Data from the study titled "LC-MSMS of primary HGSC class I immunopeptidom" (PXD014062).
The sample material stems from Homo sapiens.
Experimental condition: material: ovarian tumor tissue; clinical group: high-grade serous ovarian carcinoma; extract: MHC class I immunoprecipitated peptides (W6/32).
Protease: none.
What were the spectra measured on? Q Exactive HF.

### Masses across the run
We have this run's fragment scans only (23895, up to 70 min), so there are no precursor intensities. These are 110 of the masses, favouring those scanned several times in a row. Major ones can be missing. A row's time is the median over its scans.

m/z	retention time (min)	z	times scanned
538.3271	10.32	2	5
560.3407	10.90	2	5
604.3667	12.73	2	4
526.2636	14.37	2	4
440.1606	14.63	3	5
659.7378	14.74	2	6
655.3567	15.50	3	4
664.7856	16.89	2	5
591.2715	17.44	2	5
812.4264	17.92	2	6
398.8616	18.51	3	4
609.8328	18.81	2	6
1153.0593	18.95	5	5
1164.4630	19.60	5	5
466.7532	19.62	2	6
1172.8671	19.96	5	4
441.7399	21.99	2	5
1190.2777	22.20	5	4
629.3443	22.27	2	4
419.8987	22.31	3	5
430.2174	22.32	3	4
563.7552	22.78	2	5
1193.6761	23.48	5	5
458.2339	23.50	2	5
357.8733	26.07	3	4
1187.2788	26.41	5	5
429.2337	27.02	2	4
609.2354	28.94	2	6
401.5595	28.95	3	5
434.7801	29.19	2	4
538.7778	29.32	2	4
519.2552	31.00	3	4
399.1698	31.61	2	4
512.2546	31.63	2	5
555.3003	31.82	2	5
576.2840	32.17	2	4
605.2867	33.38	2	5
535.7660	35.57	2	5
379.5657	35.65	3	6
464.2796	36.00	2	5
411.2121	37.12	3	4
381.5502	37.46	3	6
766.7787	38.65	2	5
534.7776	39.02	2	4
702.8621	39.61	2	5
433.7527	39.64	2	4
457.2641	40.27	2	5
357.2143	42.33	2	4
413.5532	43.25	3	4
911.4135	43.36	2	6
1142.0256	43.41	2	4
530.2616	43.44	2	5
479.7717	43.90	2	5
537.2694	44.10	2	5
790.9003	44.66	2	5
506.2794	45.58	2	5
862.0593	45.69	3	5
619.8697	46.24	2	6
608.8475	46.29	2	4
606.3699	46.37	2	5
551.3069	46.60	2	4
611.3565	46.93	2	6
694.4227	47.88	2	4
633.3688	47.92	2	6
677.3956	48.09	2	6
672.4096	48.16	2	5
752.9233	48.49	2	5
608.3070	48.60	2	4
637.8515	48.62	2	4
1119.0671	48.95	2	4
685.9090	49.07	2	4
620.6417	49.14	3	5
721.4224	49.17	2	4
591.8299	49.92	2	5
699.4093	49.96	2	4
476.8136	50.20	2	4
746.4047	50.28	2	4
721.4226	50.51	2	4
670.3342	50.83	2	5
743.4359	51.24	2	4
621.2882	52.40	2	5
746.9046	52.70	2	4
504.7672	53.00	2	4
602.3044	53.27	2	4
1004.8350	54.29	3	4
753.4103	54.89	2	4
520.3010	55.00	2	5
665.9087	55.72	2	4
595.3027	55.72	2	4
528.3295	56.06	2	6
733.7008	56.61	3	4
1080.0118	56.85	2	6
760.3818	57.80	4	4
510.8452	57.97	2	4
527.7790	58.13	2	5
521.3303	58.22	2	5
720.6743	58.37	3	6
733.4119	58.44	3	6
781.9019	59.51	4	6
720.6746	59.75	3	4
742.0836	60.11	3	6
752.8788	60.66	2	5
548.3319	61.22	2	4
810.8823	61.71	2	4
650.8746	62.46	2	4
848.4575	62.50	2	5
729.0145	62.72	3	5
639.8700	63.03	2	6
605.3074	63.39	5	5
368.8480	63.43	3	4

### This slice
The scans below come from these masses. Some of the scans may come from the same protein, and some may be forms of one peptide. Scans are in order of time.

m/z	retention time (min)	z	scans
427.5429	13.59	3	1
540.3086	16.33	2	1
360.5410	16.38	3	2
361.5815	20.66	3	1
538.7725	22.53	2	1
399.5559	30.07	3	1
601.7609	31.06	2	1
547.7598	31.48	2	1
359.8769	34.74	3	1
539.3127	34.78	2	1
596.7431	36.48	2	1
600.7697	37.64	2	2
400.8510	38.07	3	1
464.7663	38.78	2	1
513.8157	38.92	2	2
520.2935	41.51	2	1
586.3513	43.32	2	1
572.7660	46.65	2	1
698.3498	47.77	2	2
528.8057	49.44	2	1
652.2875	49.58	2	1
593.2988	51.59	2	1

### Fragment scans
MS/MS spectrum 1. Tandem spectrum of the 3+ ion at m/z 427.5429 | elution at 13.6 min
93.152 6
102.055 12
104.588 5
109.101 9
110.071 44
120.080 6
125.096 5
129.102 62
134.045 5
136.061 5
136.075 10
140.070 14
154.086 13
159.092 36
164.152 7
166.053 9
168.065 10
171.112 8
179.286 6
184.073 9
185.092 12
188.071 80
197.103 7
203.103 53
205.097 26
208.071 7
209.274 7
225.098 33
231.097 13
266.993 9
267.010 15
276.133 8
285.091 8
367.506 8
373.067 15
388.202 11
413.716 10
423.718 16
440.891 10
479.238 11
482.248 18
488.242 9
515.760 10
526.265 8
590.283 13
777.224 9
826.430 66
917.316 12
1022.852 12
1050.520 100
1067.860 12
First choice: TESHHRKEAW (prob. 99%)
Protein: Aftiphilin (AFTPH, Q6ULP2)
Peak identities:
- 102.055: imm E
- 110.071: imm H
- 159.092: imm W
- 197.103: SH-CO internal
- 203.103: a2
- 205.097: y1
- 225.098: SH internal
- 231.097: b2
- 276.133: y2
- 413.716: y6++
- 482.248: y7++
- 590.283: y9++
- 826.430: y6
- 1050.520: y8

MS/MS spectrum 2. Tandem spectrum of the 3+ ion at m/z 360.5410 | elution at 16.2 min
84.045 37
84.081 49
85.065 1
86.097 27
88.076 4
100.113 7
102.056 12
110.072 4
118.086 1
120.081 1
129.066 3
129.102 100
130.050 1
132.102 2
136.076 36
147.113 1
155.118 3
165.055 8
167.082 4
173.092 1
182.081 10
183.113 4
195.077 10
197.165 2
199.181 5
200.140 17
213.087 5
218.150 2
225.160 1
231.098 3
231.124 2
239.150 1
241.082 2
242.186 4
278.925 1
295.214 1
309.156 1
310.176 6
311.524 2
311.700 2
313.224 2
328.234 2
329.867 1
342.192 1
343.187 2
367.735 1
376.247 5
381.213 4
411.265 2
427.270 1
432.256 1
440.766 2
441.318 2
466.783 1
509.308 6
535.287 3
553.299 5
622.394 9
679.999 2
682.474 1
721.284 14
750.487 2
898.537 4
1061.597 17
First choice: EEAKLKAKY (prob. 99%)
Protein: Alpha-endosulfine (ENSA, O43768)
Peak identities:
- 84.045: imm E-H2O
- 84.081: imm K-NH3
- 86.097: imm L/I
- 102.056: a1
- 136.076: imm Y
- 182.081: y1
- 231.098: a2
- 241.082: b2-H2O
- 310.176: y2
- 311.700: y5++
- 313.224: AKL internal
- 328.234: KAK internal
- 381.213: y3
- 411.265: y7++
- 440.766: b8-H2O++
- 441.318: AKLK internal
- 466.783: y8-H2O++
- 509.308: y4
- 553.299: b5-H2O
- 622.394: y5
- 750.487: y6
- 898.537: b8

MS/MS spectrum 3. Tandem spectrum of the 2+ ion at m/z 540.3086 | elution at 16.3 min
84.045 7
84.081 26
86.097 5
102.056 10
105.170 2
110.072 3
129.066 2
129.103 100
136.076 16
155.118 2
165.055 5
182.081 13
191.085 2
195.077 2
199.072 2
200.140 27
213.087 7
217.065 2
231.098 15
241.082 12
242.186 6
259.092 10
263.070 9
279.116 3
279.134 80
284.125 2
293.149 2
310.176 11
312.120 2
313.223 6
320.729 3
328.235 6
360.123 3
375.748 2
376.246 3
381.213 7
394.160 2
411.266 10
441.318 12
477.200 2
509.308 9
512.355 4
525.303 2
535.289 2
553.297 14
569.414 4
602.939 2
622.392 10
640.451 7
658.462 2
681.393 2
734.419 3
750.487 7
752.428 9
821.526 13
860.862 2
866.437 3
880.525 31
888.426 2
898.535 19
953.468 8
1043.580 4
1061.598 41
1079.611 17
The same neutral mass as scan 2, at another charge and at about the same time. Shared peaks include that scan's b8, y1, y2, y3, y4, y5, y6 and y7++.
First choice: EEAKLKAKY (prob. 99%)
Protein: Alpha-endosulfine (ENSA, O43768)
Peak identities:
- 84.045: imm E-H2O
- 84.081: imm K-NH3
- 86.097: imm L/I
- 102.056: a1
- 136.076: imm Y
- 182.081: y1
- 231.098: a2
- 241.082: b2-H2O
- 259.092: b2
- 293.149: y2-NH3
- 310.176: y2
- 312.120: b3-H2O
- 313.223: AKL internal
- 328.235: KAK internal
- 375.748: y6++
- 381.213: y3
- 411.266: y7++
- 441.318: AKLK internal
- 509.308: y4
- 553.297: b5-H2O
- 622.392: y5
- 681.393: b6-H2O
- 750.487: y6
- 752.428: b7-H2O
- 821.526: y7
- 880.525: b8-H2O
- 898.535: b8
- 1079.611: prec

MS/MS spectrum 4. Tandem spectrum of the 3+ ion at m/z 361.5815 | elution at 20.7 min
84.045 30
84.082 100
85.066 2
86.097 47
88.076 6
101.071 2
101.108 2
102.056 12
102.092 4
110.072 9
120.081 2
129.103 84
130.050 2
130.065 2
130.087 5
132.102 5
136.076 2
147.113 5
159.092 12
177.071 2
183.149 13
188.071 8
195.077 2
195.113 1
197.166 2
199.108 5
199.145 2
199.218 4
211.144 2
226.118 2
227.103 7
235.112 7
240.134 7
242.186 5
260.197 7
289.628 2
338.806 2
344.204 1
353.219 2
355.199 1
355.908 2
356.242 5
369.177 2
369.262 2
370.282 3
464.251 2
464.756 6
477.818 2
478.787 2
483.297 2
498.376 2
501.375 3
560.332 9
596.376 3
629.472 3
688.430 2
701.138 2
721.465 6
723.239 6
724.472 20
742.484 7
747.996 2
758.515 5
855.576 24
First choice: KVPEKKLKL (prob. 99%)
Protein: Negative elongation factor B (NELFB, Q8WX92)
Peak identities:
- 84.045: imm E-H2O
- 84.082: imm K-NH3
- 86.097: imm L/I
- 101.108: a1
- 102.056: imm E
- 132.102: y1
- 211.144: b2-NH3
- 242.186: y2-H2O
- 260.197: y2
- 355.908: prec-NH3+++
- 477.818: y8++
- 501.375: y4
- 629.472: y5
- 758.515: y6
- 855.576: y7

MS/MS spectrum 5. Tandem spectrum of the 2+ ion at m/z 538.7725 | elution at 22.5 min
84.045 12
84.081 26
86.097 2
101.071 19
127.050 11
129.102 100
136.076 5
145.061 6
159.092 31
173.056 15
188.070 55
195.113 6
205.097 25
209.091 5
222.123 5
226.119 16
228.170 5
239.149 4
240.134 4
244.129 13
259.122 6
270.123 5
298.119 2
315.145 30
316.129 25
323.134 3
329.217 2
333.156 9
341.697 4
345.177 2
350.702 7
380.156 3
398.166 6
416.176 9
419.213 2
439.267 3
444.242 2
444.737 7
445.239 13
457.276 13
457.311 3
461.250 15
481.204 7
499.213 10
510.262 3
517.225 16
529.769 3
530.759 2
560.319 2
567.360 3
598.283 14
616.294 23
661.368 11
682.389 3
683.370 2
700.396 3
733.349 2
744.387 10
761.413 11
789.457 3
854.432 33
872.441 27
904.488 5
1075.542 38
First choice: GDDKTVKQW (prob. 99%)
Protein: DDB1- and CUL4-associated factor 13 (DCAF13, Q9NV06)
Peak identities:
- 84.045: imm Q-NH3
- 84.081: imm K-NH3
- 101.071: imm Q
- 145.061: a2
- 159.092: imm W
- 173.056: b2
- 205.097: y1
- 315.145: y2-H2O
- 316.129: y2-NH3
- 329.217: KTV internal
- 333.156: y2
- 345.177: DKT internal
- 398.166: b4-H2O
- 416.176: b4
- 444.242: DKTV internal
- 457.276: TVKQ internal
- 457.311: KTVK internal
- 461.250: y3
- 499.213: b5-H2O
- 510.262: y8++
- 517.225: b5
- 529.769: prec-H2O++
- 560.319: y4
- 598.283: b6-H2O
- 616.294: b6
- 661.368: y5
- 744.387: b7
- 789.457: y6
- 854.432: b8-H2O
- 872.441: b8
- 904.488: y7

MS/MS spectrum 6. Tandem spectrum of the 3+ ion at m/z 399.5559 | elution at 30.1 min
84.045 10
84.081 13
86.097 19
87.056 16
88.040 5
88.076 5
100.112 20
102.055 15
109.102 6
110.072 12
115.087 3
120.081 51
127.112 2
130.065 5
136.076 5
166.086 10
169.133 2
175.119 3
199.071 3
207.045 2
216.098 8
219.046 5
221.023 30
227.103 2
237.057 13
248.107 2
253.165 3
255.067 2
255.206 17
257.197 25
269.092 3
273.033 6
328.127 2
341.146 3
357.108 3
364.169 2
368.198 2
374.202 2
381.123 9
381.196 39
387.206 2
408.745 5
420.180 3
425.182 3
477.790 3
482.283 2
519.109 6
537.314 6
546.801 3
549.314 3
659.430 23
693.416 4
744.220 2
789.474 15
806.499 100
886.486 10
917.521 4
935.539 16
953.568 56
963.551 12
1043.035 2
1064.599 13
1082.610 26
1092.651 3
First choice: NEFLRSKRF (prob. 99%)
Protein: Polyhomeotic-like protein 3 (PHC3, Q8NDX5)
Peak identities:
- 84.045: imm E-H2O
- 84.081: imm K-NH3
- 86.097: imm L/I
- 87.056: a1
- 102.055: imm E
- 120.081: imm F
- 166.086: y1
- 216.098: a2
- 537.314: y4
- 693.416: y5
- 789.474: y6-NH3
- 806.499: y6
- 953.568: y7
- 1064.599: y8-H2O
- 1082.610: y8

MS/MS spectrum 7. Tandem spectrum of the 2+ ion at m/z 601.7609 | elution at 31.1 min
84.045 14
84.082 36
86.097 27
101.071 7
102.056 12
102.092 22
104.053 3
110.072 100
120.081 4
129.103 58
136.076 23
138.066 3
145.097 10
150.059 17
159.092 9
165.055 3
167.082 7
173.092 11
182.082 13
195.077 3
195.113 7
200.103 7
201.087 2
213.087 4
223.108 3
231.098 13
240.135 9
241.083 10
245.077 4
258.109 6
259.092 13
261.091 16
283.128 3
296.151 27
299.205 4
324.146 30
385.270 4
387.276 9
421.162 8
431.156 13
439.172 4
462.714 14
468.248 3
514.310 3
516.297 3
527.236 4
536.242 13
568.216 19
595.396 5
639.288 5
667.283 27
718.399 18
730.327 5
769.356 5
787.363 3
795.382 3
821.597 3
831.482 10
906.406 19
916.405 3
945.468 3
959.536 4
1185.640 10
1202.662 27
First choice: HWDEVKEEM (prob. 99%)
Protein: MAP kinase-activated protein kinase 3 (MAPKAPK3, Q16644)
Peak identities:
- 84.045: imm E-H2O
- 84.082: imm K-NH3
- 102.056: imm E
- 104.053: imm M
- 110.072: imm H
- 150.059: y1
- 159.092: imm W
- 231.098: EE-CO internal
- 241.083: EE-H2O internal
- 245.077: DE internal
- 259.092: EE internal
- 261.091: y2-H2O
- 296.151: a2
- 324.146: b2
- 421.162: b3-H2O
- 431.156: WDE internal
- 439.172: b3
- 462.714: b7++
- 527.236: b8++
- 536.242: y4
- 568.216: b4
- 639.288: a5
- 667.283: b5
- 795.382: b6
- 906.406: b7-H2O

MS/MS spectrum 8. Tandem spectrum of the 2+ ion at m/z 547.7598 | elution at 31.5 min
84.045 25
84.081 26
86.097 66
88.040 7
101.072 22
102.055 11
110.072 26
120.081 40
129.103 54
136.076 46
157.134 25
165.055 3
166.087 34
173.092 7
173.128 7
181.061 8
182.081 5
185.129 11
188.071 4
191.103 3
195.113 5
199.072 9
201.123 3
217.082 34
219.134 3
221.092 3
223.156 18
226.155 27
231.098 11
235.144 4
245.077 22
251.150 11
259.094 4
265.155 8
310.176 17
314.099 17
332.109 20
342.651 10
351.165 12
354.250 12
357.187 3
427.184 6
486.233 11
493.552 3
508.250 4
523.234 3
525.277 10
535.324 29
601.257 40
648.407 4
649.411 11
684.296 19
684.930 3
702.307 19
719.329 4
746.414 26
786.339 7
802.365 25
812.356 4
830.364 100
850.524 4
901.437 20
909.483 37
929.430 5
First choice: REAEDTQVF (prob. 99%)
Protein: Proline-rich AKT1 substrate 1 (AKT1S1, Q96B36)
Peak identities:
- 84.045: imm E-H2O
- 88.040: imm D
- 101.072: imm Q
- 102.055: imm E
- 120.081: imm F
- 166.087: y1
- 265.155: y2
- 342.651: b6-H2O++
- 357.187: b3
- 486.233: b4
- 601.257: b5
- 684.296: b6-H2O
- 702.307: b6
- 802.365: a7
- 812.356: b7-H2O
- 830.364: b7
- 901.437: a8
- 929.430: b8

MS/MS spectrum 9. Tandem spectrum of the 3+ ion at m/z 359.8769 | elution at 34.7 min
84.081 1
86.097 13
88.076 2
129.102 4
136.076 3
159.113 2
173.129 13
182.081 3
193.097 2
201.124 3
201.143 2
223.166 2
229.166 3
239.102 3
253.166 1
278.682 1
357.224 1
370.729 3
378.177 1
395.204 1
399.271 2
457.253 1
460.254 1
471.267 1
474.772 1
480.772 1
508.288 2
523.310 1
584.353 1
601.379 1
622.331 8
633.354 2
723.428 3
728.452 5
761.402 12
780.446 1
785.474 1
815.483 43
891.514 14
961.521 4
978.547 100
First choice: VSLRNLRGY (prob. 99%)
Protein: HLA class I histocompatibility antigen, C alpha chain (HLA-C, P10321)
Peak identities:
- 86.097: imm L/I
- 136.076: imm Y
- 159.113: a2
- 173.129: SL-CO internal
- 182.081: y1
- 201.124: SL internal
- 239.102: y2
- 357.224: SLR internal
- 378.177: y3-NH3
- 395.204: y3
- 471.267: SLRN internal
- 480.772: y8-H2O++
- 508.288: y4
- 622.331: y5
- 761.402: y6-NH3
- 891.514: y7
- 961.521: y8-NH3
- 978.547: y8

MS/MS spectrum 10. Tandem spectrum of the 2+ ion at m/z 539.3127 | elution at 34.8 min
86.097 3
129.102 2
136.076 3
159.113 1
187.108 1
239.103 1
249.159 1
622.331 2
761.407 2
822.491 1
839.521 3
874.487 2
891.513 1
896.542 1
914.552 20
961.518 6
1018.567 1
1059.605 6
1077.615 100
Same neutral mass as scan 9, in a different charge state and at about the same time. Recurring here: that scan's y2, y5 and y7.
First choice: VSLRNLRGY (prob. 99%)
Protein: HLA class I histocompatibility antigen, C alpha chain (HLA-C, P10321)
Peak identities:
- 86.097: imm L/I
- 136.076: imm Y
- 159.113: a2
- 187.108: b2
- 239.103: y2
- 622.331: y5
- 761.407: y6-NH3
- 822.491: b7-NH3
- 839.521: b7
- 874.487: y7-NH3
- 891.513: y7
- 896.542: b8
- 961.518: y8-NH3
- 1077.615: prec

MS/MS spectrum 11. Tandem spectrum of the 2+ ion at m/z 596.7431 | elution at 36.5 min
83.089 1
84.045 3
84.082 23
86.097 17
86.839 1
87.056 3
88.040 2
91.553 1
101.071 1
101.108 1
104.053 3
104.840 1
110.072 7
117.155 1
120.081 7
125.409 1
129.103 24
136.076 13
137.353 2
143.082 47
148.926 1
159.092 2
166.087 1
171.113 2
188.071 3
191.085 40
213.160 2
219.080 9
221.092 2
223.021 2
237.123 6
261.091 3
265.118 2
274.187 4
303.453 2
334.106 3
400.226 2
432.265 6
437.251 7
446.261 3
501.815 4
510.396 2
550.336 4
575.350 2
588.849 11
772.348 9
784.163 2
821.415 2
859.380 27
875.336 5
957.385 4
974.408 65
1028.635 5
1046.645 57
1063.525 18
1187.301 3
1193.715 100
First choice: SMDSREAFCF (prob. 50%)
Protein: Schlafen family member 11 (SLFN11, Q7Z7L1), if the peptide is right
Peak identities:
- 84.045: imm E-H2O
- 88.040: imm D
- 104.053: imm M
- 120.081: imm F
- 166.087: y1
- 191.085: a2
- 219.080: b2
- 334.106: b3
- 772.348: y6
- 859.380: y7
- 957.385: y8-NH3
- 974.408: y8

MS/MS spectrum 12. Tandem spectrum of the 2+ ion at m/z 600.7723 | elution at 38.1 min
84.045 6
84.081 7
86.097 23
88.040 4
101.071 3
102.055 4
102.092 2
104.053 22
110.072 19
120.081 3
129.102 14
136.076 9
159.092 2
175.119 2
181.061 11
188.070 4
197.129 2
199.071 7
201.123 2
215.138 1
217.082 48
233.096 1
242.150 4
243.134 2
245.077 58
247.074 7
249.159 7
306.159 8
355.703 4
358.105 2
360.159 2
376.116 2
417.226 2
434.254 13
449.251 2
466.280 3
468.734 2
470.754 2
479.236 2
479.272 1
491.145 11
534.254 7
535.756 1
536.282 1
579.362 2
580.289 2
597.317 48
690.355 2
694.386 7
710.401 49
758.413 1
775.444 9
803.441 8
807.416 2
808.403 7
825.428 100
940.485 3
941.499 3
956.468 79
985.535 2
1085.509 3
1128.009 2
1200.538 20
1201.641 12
First choice: DEMDLYKRM (prob. 99%)
Protein: Rab11 family-interacting protein 4 (RAB11FIP4, Q86YS3)
Peak identities:
- 84.045: imm E-H2O
- 84.081: imm K-NH3
- 86.097: imm L/I
- 88.040: a1
- 102.055: imm E
- 104.053: imm M
- 136.076: imm Y
- 217.082: a2
- 245.077: b2
- 247.074: MD internal
- 306.159: y2
- 355.703: y5++
- 358.105: b3-H2O
- 360.159: MDL internal
- 376.116: b3
- 417.226: y3-NH3
- 434.254: y3
- 491.145: b4
- 534.254: y8-H2O++
- 580.289: y4-NH3
- 597.317: y4
- 710.401: y5
- 807.416: y6-H2O
- 808.403: y6-NH3
- 825.428: y6
- 956.468: y7
- 1085.509: y8
- 1200.538: prec

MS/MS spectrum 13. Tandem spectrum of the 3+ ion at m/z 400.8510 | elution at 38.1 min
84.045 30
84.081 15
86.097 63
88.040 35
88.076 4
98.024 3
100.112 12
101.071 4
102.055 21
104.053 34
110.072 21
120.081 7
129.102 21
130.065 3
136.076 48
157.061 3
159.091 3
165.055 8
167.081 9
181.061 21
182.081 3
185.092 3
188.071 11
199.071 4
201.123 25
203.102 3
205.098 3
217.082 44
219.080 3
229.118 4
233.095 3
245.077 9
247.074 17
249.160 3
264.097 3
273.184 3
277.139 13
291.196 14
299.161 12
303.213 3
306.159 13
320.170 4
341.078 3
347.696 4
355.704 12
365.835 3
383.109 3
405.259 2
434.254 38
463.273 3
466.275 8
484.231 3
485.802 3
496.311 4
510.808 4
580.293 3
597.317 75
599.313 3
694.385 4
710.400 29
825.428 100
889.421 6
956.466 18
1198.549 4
Same neutral mass as scan 12, in a different charge state and at about the same time. Shared peaks include that scan's b2, y2, y3, y4, y5, y5++, y6 and y7.
First choice: DEMDLYKRM (prob. 99%)
Protein: Rab11 family-interacting protein 4 (RAB11FIP4, Q86YS3)
Peak identities:
- 84.045: imm E-H2O
- 84.081: imm K-NH3
- 86.097: imm L/I
- 88.040: a1
- 102.055: imm E
- 104.053: imm M
- 136.076: imm Y
- 201.123: DL-CO internal
- 217.082: a2
- 219.080: MD-CO internal
- 229.118: DL internal
- 245.077: b2
- 247.074: MD internal
- 299.161: y4++
- 306.159: y2
- 355.704: y5++
- 434.254: y3
- 580.293: y4-NH3
- 597.317: y4
- 710.400: y5
- 825.428: y6
- 956.466: y7

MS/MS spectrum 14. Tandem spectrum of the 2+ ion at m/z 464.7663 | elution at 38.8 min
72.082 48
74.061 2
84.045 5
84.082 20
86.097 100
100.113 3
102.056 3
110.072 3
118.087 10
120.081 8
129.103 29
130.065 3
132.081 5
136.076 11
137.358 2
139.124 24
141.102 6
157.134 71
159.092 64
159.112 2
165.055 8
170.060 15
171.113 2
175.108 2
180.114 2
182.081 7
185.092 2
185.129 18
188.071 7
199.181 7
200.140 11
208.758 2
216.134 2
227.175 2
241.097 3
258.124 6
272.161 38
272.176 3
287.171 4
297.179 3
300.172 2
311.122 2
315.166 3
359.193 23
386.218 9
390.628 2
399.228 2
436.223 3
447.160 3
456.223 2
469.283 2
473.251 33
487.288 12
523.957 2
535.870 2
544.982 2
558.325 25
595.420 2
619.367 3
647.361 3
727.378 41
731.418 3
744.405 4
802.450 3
First choice: ALWAKSPGV (prob. 99%)
Protein: Nicotinate-nucleotide pyrophosphorylase [carboxylating] (QPRT, Q15274)
Peak identities:
- 72.082: imm V
- 84.082: imm K-NH3
- 86.097: imm L/I
- 118.087: y1
- 157.134: a2
- 159.092: imm W
- 175.108: y2
- 185.092: SP internal
- 185.129: b2
- 200.140: AK internal
- 216.134: KS internal
- 258.124: WA internal
- 272.161: y3
- 272.176: LW-CO internal
- 287.171: AKS internal
- 300.172: LW internal
- 359.193: y4
- 386.218: WAK internal
- 473.251: WAKS internal
- 487.288: y5
- 558.325: y6
- 727.378: y7-NH3
- 744.405: y7

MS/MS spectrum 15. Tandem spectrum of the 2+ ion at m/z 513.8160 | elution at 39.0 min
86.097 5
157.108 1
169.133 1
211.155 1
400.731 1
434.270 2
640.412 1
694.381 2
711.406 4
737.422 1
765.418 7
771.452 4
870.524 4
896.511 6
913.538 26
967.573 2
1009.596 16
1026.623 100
First choice: RVMAPRALL (prob. 90%)
Protein: HLA class I histocompatibility antigen, C alpha chain (HLA-C, P10321)
Peak identities:
- 86.097: imm L/I
- 640.412: y6
- 694.381: b6-NH3
- 711.406: b6
- 765.418: b7-NH3
- 771.452: y7
- 870.524: y8
- 1026.623: prec

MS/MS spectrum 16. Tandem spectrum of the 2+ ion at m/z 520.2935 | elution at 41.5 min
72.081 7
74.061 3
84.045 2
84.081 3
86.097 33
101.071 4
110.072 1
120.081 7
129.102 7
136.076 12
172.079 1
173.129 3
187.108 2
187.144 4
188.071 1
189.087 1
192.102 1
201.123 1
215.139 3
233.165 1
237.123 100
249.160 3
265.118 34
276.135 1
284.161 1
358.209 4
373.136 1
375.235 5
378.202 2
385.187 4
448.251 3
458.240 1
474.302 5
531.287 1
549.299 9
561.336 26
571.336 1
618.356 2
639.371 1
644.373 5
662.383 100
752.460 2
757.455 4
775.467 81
First choice: TYITSVSRL (prob. 99%)
Protein: Oxidative stress-induced growth inhibitor 2 (OSGIN2, Q9Y236)
Peak identities:
- 72.081: imm V
- 74.061: a1
- 86.097: imm L/I
- 136.076: imm Y
- 187.108: SV internal
- 187.144: IT-CO internal
- 189.087: TS internal
- 215.139: IT internal
- 237.123: a2
- 265.118: b2
- 358.209: y3-NH3
- 375.235: y3
- 378.202: b3
- 474.302: y4
- 561.336: y5
- 644.373: y6-H2O
- 662.383: y6
- 757.455: y7-H2O
- 775.467: y7

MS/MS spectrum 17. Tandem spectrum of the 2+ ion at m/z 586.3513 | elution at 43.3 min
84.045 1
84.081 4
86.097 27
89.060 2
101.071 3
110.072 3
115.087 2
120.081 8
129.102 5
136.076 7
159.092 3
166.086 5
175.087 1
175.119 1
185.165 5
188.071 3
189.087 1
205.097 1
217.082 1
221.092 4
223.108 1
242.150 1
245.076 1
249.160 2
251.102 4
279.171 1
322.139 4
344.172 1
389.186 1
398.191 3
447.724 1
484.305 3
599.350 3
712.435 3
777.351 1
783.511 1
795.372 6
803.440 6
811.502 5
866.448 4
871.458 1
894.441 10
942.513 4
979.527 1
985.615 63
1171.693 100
First choice: LVRTEIVRW (prob. 99%)
Protein: Zinc fingers and homeoboxes protein 2 (ZHX2, Q9Y6X8)
Peak identities:
- 84.045: imm E-H2O
- 86.097: imm L/I
- 159.092: imm W
- 185.165: a2
- 205.097: y1
- 344.172: y2-NH3
- 484.305: b8++
- 599.350: b5
- 712.435: b6
- 783.511: a7
- 803.440: y6
- 811.502: b7
- 942.513: y7-NH3
- 1171.693: prec

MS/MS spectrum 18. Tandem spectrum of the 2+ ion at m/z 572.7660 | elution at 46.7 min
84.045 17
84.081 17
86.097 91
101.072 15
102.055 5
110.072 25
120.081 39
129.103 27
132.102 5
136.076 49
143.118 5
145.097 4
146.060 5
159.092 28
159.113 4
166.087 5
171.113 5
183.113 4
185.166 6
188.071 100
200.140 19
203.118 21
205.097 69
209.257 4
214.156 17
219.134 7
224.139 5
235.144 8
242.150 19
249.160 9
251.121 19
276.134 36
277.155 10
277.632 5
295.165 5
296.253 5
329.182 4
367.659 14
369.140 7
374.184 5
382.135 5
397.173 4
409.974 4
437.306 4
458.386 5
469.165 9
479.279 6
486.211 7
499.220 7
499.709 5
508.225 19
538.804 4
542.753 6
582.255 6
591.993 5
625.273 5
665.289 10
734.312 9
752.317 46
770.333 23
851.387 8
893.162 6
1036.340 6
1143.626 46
First choice: HEDSLTSVAW (prob. 99%)
Protein: WD repeat-containing protein 26 (WDR26, Q9H7D7)
Peak identities:
- 84.045: imm E-H2O
- 86.097: imm L/I
- 102.055: imm E
- 110.072: imm H
- 159.092: imm W
- 205.097: y1
- 276.134: y2
- 382.135: b3
- 469.165: b4
- 582.255: b5
- 665.289: b6-H2O
- 752.317: b7-H2O
- 770.333: b7
- 851.387: b8-H2O

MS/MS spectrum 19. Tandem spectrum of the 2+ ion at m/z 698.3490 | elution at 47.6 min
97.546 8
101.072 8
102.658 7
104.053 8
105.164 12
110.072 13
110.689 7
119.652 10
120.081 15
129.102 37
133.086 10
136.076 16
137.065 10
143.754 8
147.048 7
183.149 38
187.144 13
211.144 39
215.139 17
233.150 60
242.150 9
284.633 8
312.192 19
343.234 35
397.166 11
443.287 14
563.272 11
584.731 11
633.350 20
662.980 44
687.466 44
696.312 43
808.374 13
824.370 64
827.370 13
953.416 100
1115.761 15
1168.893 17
First choice: MQHEGLQEPLTL (prob. 90%)
Protein: HLA class I histocompatibility antigen, C alpha chain (HLA-C, P10321)
Peak identities:
- 101.072: imm Q
- 104.053: imm M
- 110.072: imm H
- 215.139: y2-H2O
- 233.150: y2
- 312.192: PLT internal
- 397.166: b3
- 443.287: y4
- 696.312: b6
- 824.370: b7
- 953.416: b8

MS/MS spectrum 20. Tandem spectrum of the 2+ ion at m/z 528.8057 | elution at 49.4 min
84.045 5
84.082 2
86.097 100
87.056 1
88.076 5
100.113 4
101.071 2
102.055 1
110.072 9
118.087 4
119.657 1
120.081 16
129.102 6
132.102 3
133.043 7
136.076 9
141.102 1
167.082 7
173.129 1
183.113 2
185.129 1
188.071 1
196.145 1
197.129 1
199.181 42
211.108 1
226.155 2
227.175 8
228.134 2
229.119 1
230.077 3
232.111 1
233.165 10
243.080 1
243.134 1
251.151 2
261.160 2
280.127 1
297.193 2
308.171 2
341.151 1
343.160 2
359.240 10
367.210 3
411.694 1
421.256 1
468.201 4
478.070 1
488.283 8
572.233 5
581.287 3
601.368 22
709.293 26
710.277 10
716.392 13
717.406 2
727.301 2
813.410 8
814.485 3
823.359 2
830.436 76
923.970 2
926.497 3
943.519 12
First choice: LLNDLEARL (prob. 99%)
Protein: Rab11 family-interacting protein 4 (RAB11FIP4, Q86YS3)
Peak identities:
- 84.045: imm E-H2O
- 86.097: imm L/I
- 87.056: imm N
- 102.055: imm E
- 132.102: y1
- 199.181: a2
- 227.175: b2
- 228.134: LN internal
- 229.119: DL internal
- 230.077: ND internal
- 243.134: LE internal
- 343.160: LND internal
- 359.240: y3
- 488.283: y4
- 601.368: y5
- 716.392: y6
- 813.410: y7-NH3
- 830.436: y7
- 926.497: y8-NH3
- 943.519: y8

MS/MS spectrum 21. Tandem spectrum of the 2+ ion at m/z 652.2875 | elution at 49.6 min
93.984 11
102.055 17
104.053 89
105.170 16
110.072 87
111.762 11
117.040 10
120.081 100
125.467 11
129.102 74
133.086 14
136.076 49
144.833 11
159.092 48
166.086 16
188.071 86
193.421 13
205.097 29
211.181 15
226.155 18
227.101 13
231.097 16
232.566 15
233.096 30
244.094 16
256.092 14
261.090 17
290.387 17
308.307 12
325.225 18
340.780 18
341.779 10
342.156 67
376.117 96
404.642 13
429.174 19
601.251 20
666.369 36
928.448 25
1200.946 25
First choice: MEDMMPKVHW (prob. 99%)
Protein: Ribulose-phosphate 3-epimerase (RPE, Q96AT9) (or a close relative)
Peak identities:
- 102.055: imm E
- 104.053: imm M
- 110.072: imm H
- 159.092: imm W
- 205.097: y1
- 226.155: PK internal
- 233.096: a2
- 261.090: b2
- 325.225: PKV internal
- 342.156: y2
- 376.117: b3
- 666.369: y5
- 928.448: y7

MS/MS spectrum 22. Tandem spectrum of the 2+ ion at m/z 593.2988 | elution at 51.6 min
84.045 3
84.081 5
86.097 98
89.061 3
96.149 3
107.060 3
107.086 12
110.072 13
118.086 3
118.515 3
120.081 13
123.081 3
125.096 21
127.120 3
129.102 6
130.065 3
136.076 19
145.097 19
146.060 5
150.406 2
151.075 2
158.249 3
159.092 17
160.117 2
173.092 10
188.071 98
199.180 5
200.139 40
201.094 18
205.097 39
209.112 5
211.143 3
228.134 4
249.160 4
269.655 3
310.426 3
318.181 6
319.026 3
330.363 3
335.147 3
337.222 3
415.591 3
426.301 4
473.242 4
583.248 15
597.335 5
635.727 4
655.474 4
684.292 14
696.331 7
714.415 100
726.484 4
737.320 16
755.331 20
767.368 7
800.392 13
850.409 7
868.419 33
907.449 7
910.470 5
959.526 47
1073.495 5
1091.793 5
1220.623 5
First choice: TASADHTALLW (prob. 98%)
Protein: WD repeat-containing protein 37 (WDR37, Q9Y2I8)
Peak identities:
- 86.097: imm L/I
- 110.072: imm H
- 145.097: a2
- 159.092: imm W
- 173.092: b2
- 205.097: y1
- 318.181: y2
- 583.248: b6
- 684.292: b7
- 737.320: b8-H2O
- 755.331: b8
- 850.409: b9-H2O
- 868.419: b9

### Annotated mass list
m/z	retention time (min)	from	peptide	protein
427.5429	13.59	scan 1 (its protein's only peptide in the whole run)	TESHHRKEAW	AFTPH (rests on one peptide)
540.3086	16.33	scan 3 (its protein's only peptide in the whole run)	EEAKLKAKY	ENSA (rests on one peptide)
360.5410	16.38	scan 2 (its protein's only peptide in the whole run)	EEAKLKAKY	ENSA (rests on one peptide)
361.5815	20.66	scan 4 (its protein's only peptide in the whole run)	KVPEKKLKL	NELFB (rests on one peptide)
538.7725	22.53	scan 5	GDDKTVKQW	DCAF13
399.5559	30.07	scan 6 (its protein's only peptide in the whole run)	NEFLRSKRF	PHC3 (rests on one peptide)
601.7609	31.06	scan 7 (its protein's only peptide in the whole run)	HWDEVKEEM	MAPKAPK3 (rests on one peptide)
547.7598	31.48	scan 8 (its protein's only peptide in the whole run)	REAEDTQVF	AKT1S1 (rests on one peptide)
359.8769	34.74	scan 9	VSLRNLRGY	HLA-C
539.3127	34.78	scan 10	VSLRNLRGY	HLA-C
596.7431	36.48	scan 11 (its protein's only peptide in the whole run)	SMDSREAFCF (only a guess)	SLFN11, if the peptide is right (rests on one peptide)
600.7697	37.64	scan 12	DEMDLYKRM	RAB11FIP4
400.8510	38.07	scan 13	DEMDLYKRM	RAB11FIP4
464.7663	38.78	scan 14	ALWAKSPGV	QPRT
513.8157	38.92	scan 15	RVMAPRALL	HLA-C
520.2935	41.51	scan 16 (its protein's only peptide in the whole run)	TYITSVSRL	OSGIN2 (rests on one peptide)
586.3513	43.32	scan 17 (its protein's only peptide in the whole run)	LVRTEIVRW	ZHX2 (rests on one peptide)
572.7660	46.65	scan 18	HEDSLTSVAW	WDR26
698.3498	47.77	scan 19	MQHEGLQEPLTL	HLA-C
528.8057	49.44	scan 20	LLNDLEARL	RAB11FIP4
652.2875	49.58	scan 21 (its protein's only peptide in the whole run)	MEDMMPKVHW	RPE (or a close relative) (rests on one peptide)
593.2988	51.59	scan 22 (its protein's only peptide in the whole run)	TASADHTALLW	WDR37 (rests on one peptide)

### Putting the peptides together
- Scans 9, 10, 15 and 19: 3 peptides of HLA class I histocompatibility antigen, C alpha chain (HLA-C, P10321). These scans cover residues 2-10, 100-108 and 285-296 of its 366 residues.
- Scans 12, 13 and 20: 2 peptides of Rab11 family-interacting protein 4 (RAB11FIP4, Q86YS3). These scans cover residues 283-291 and 470-478 of its 637 residues.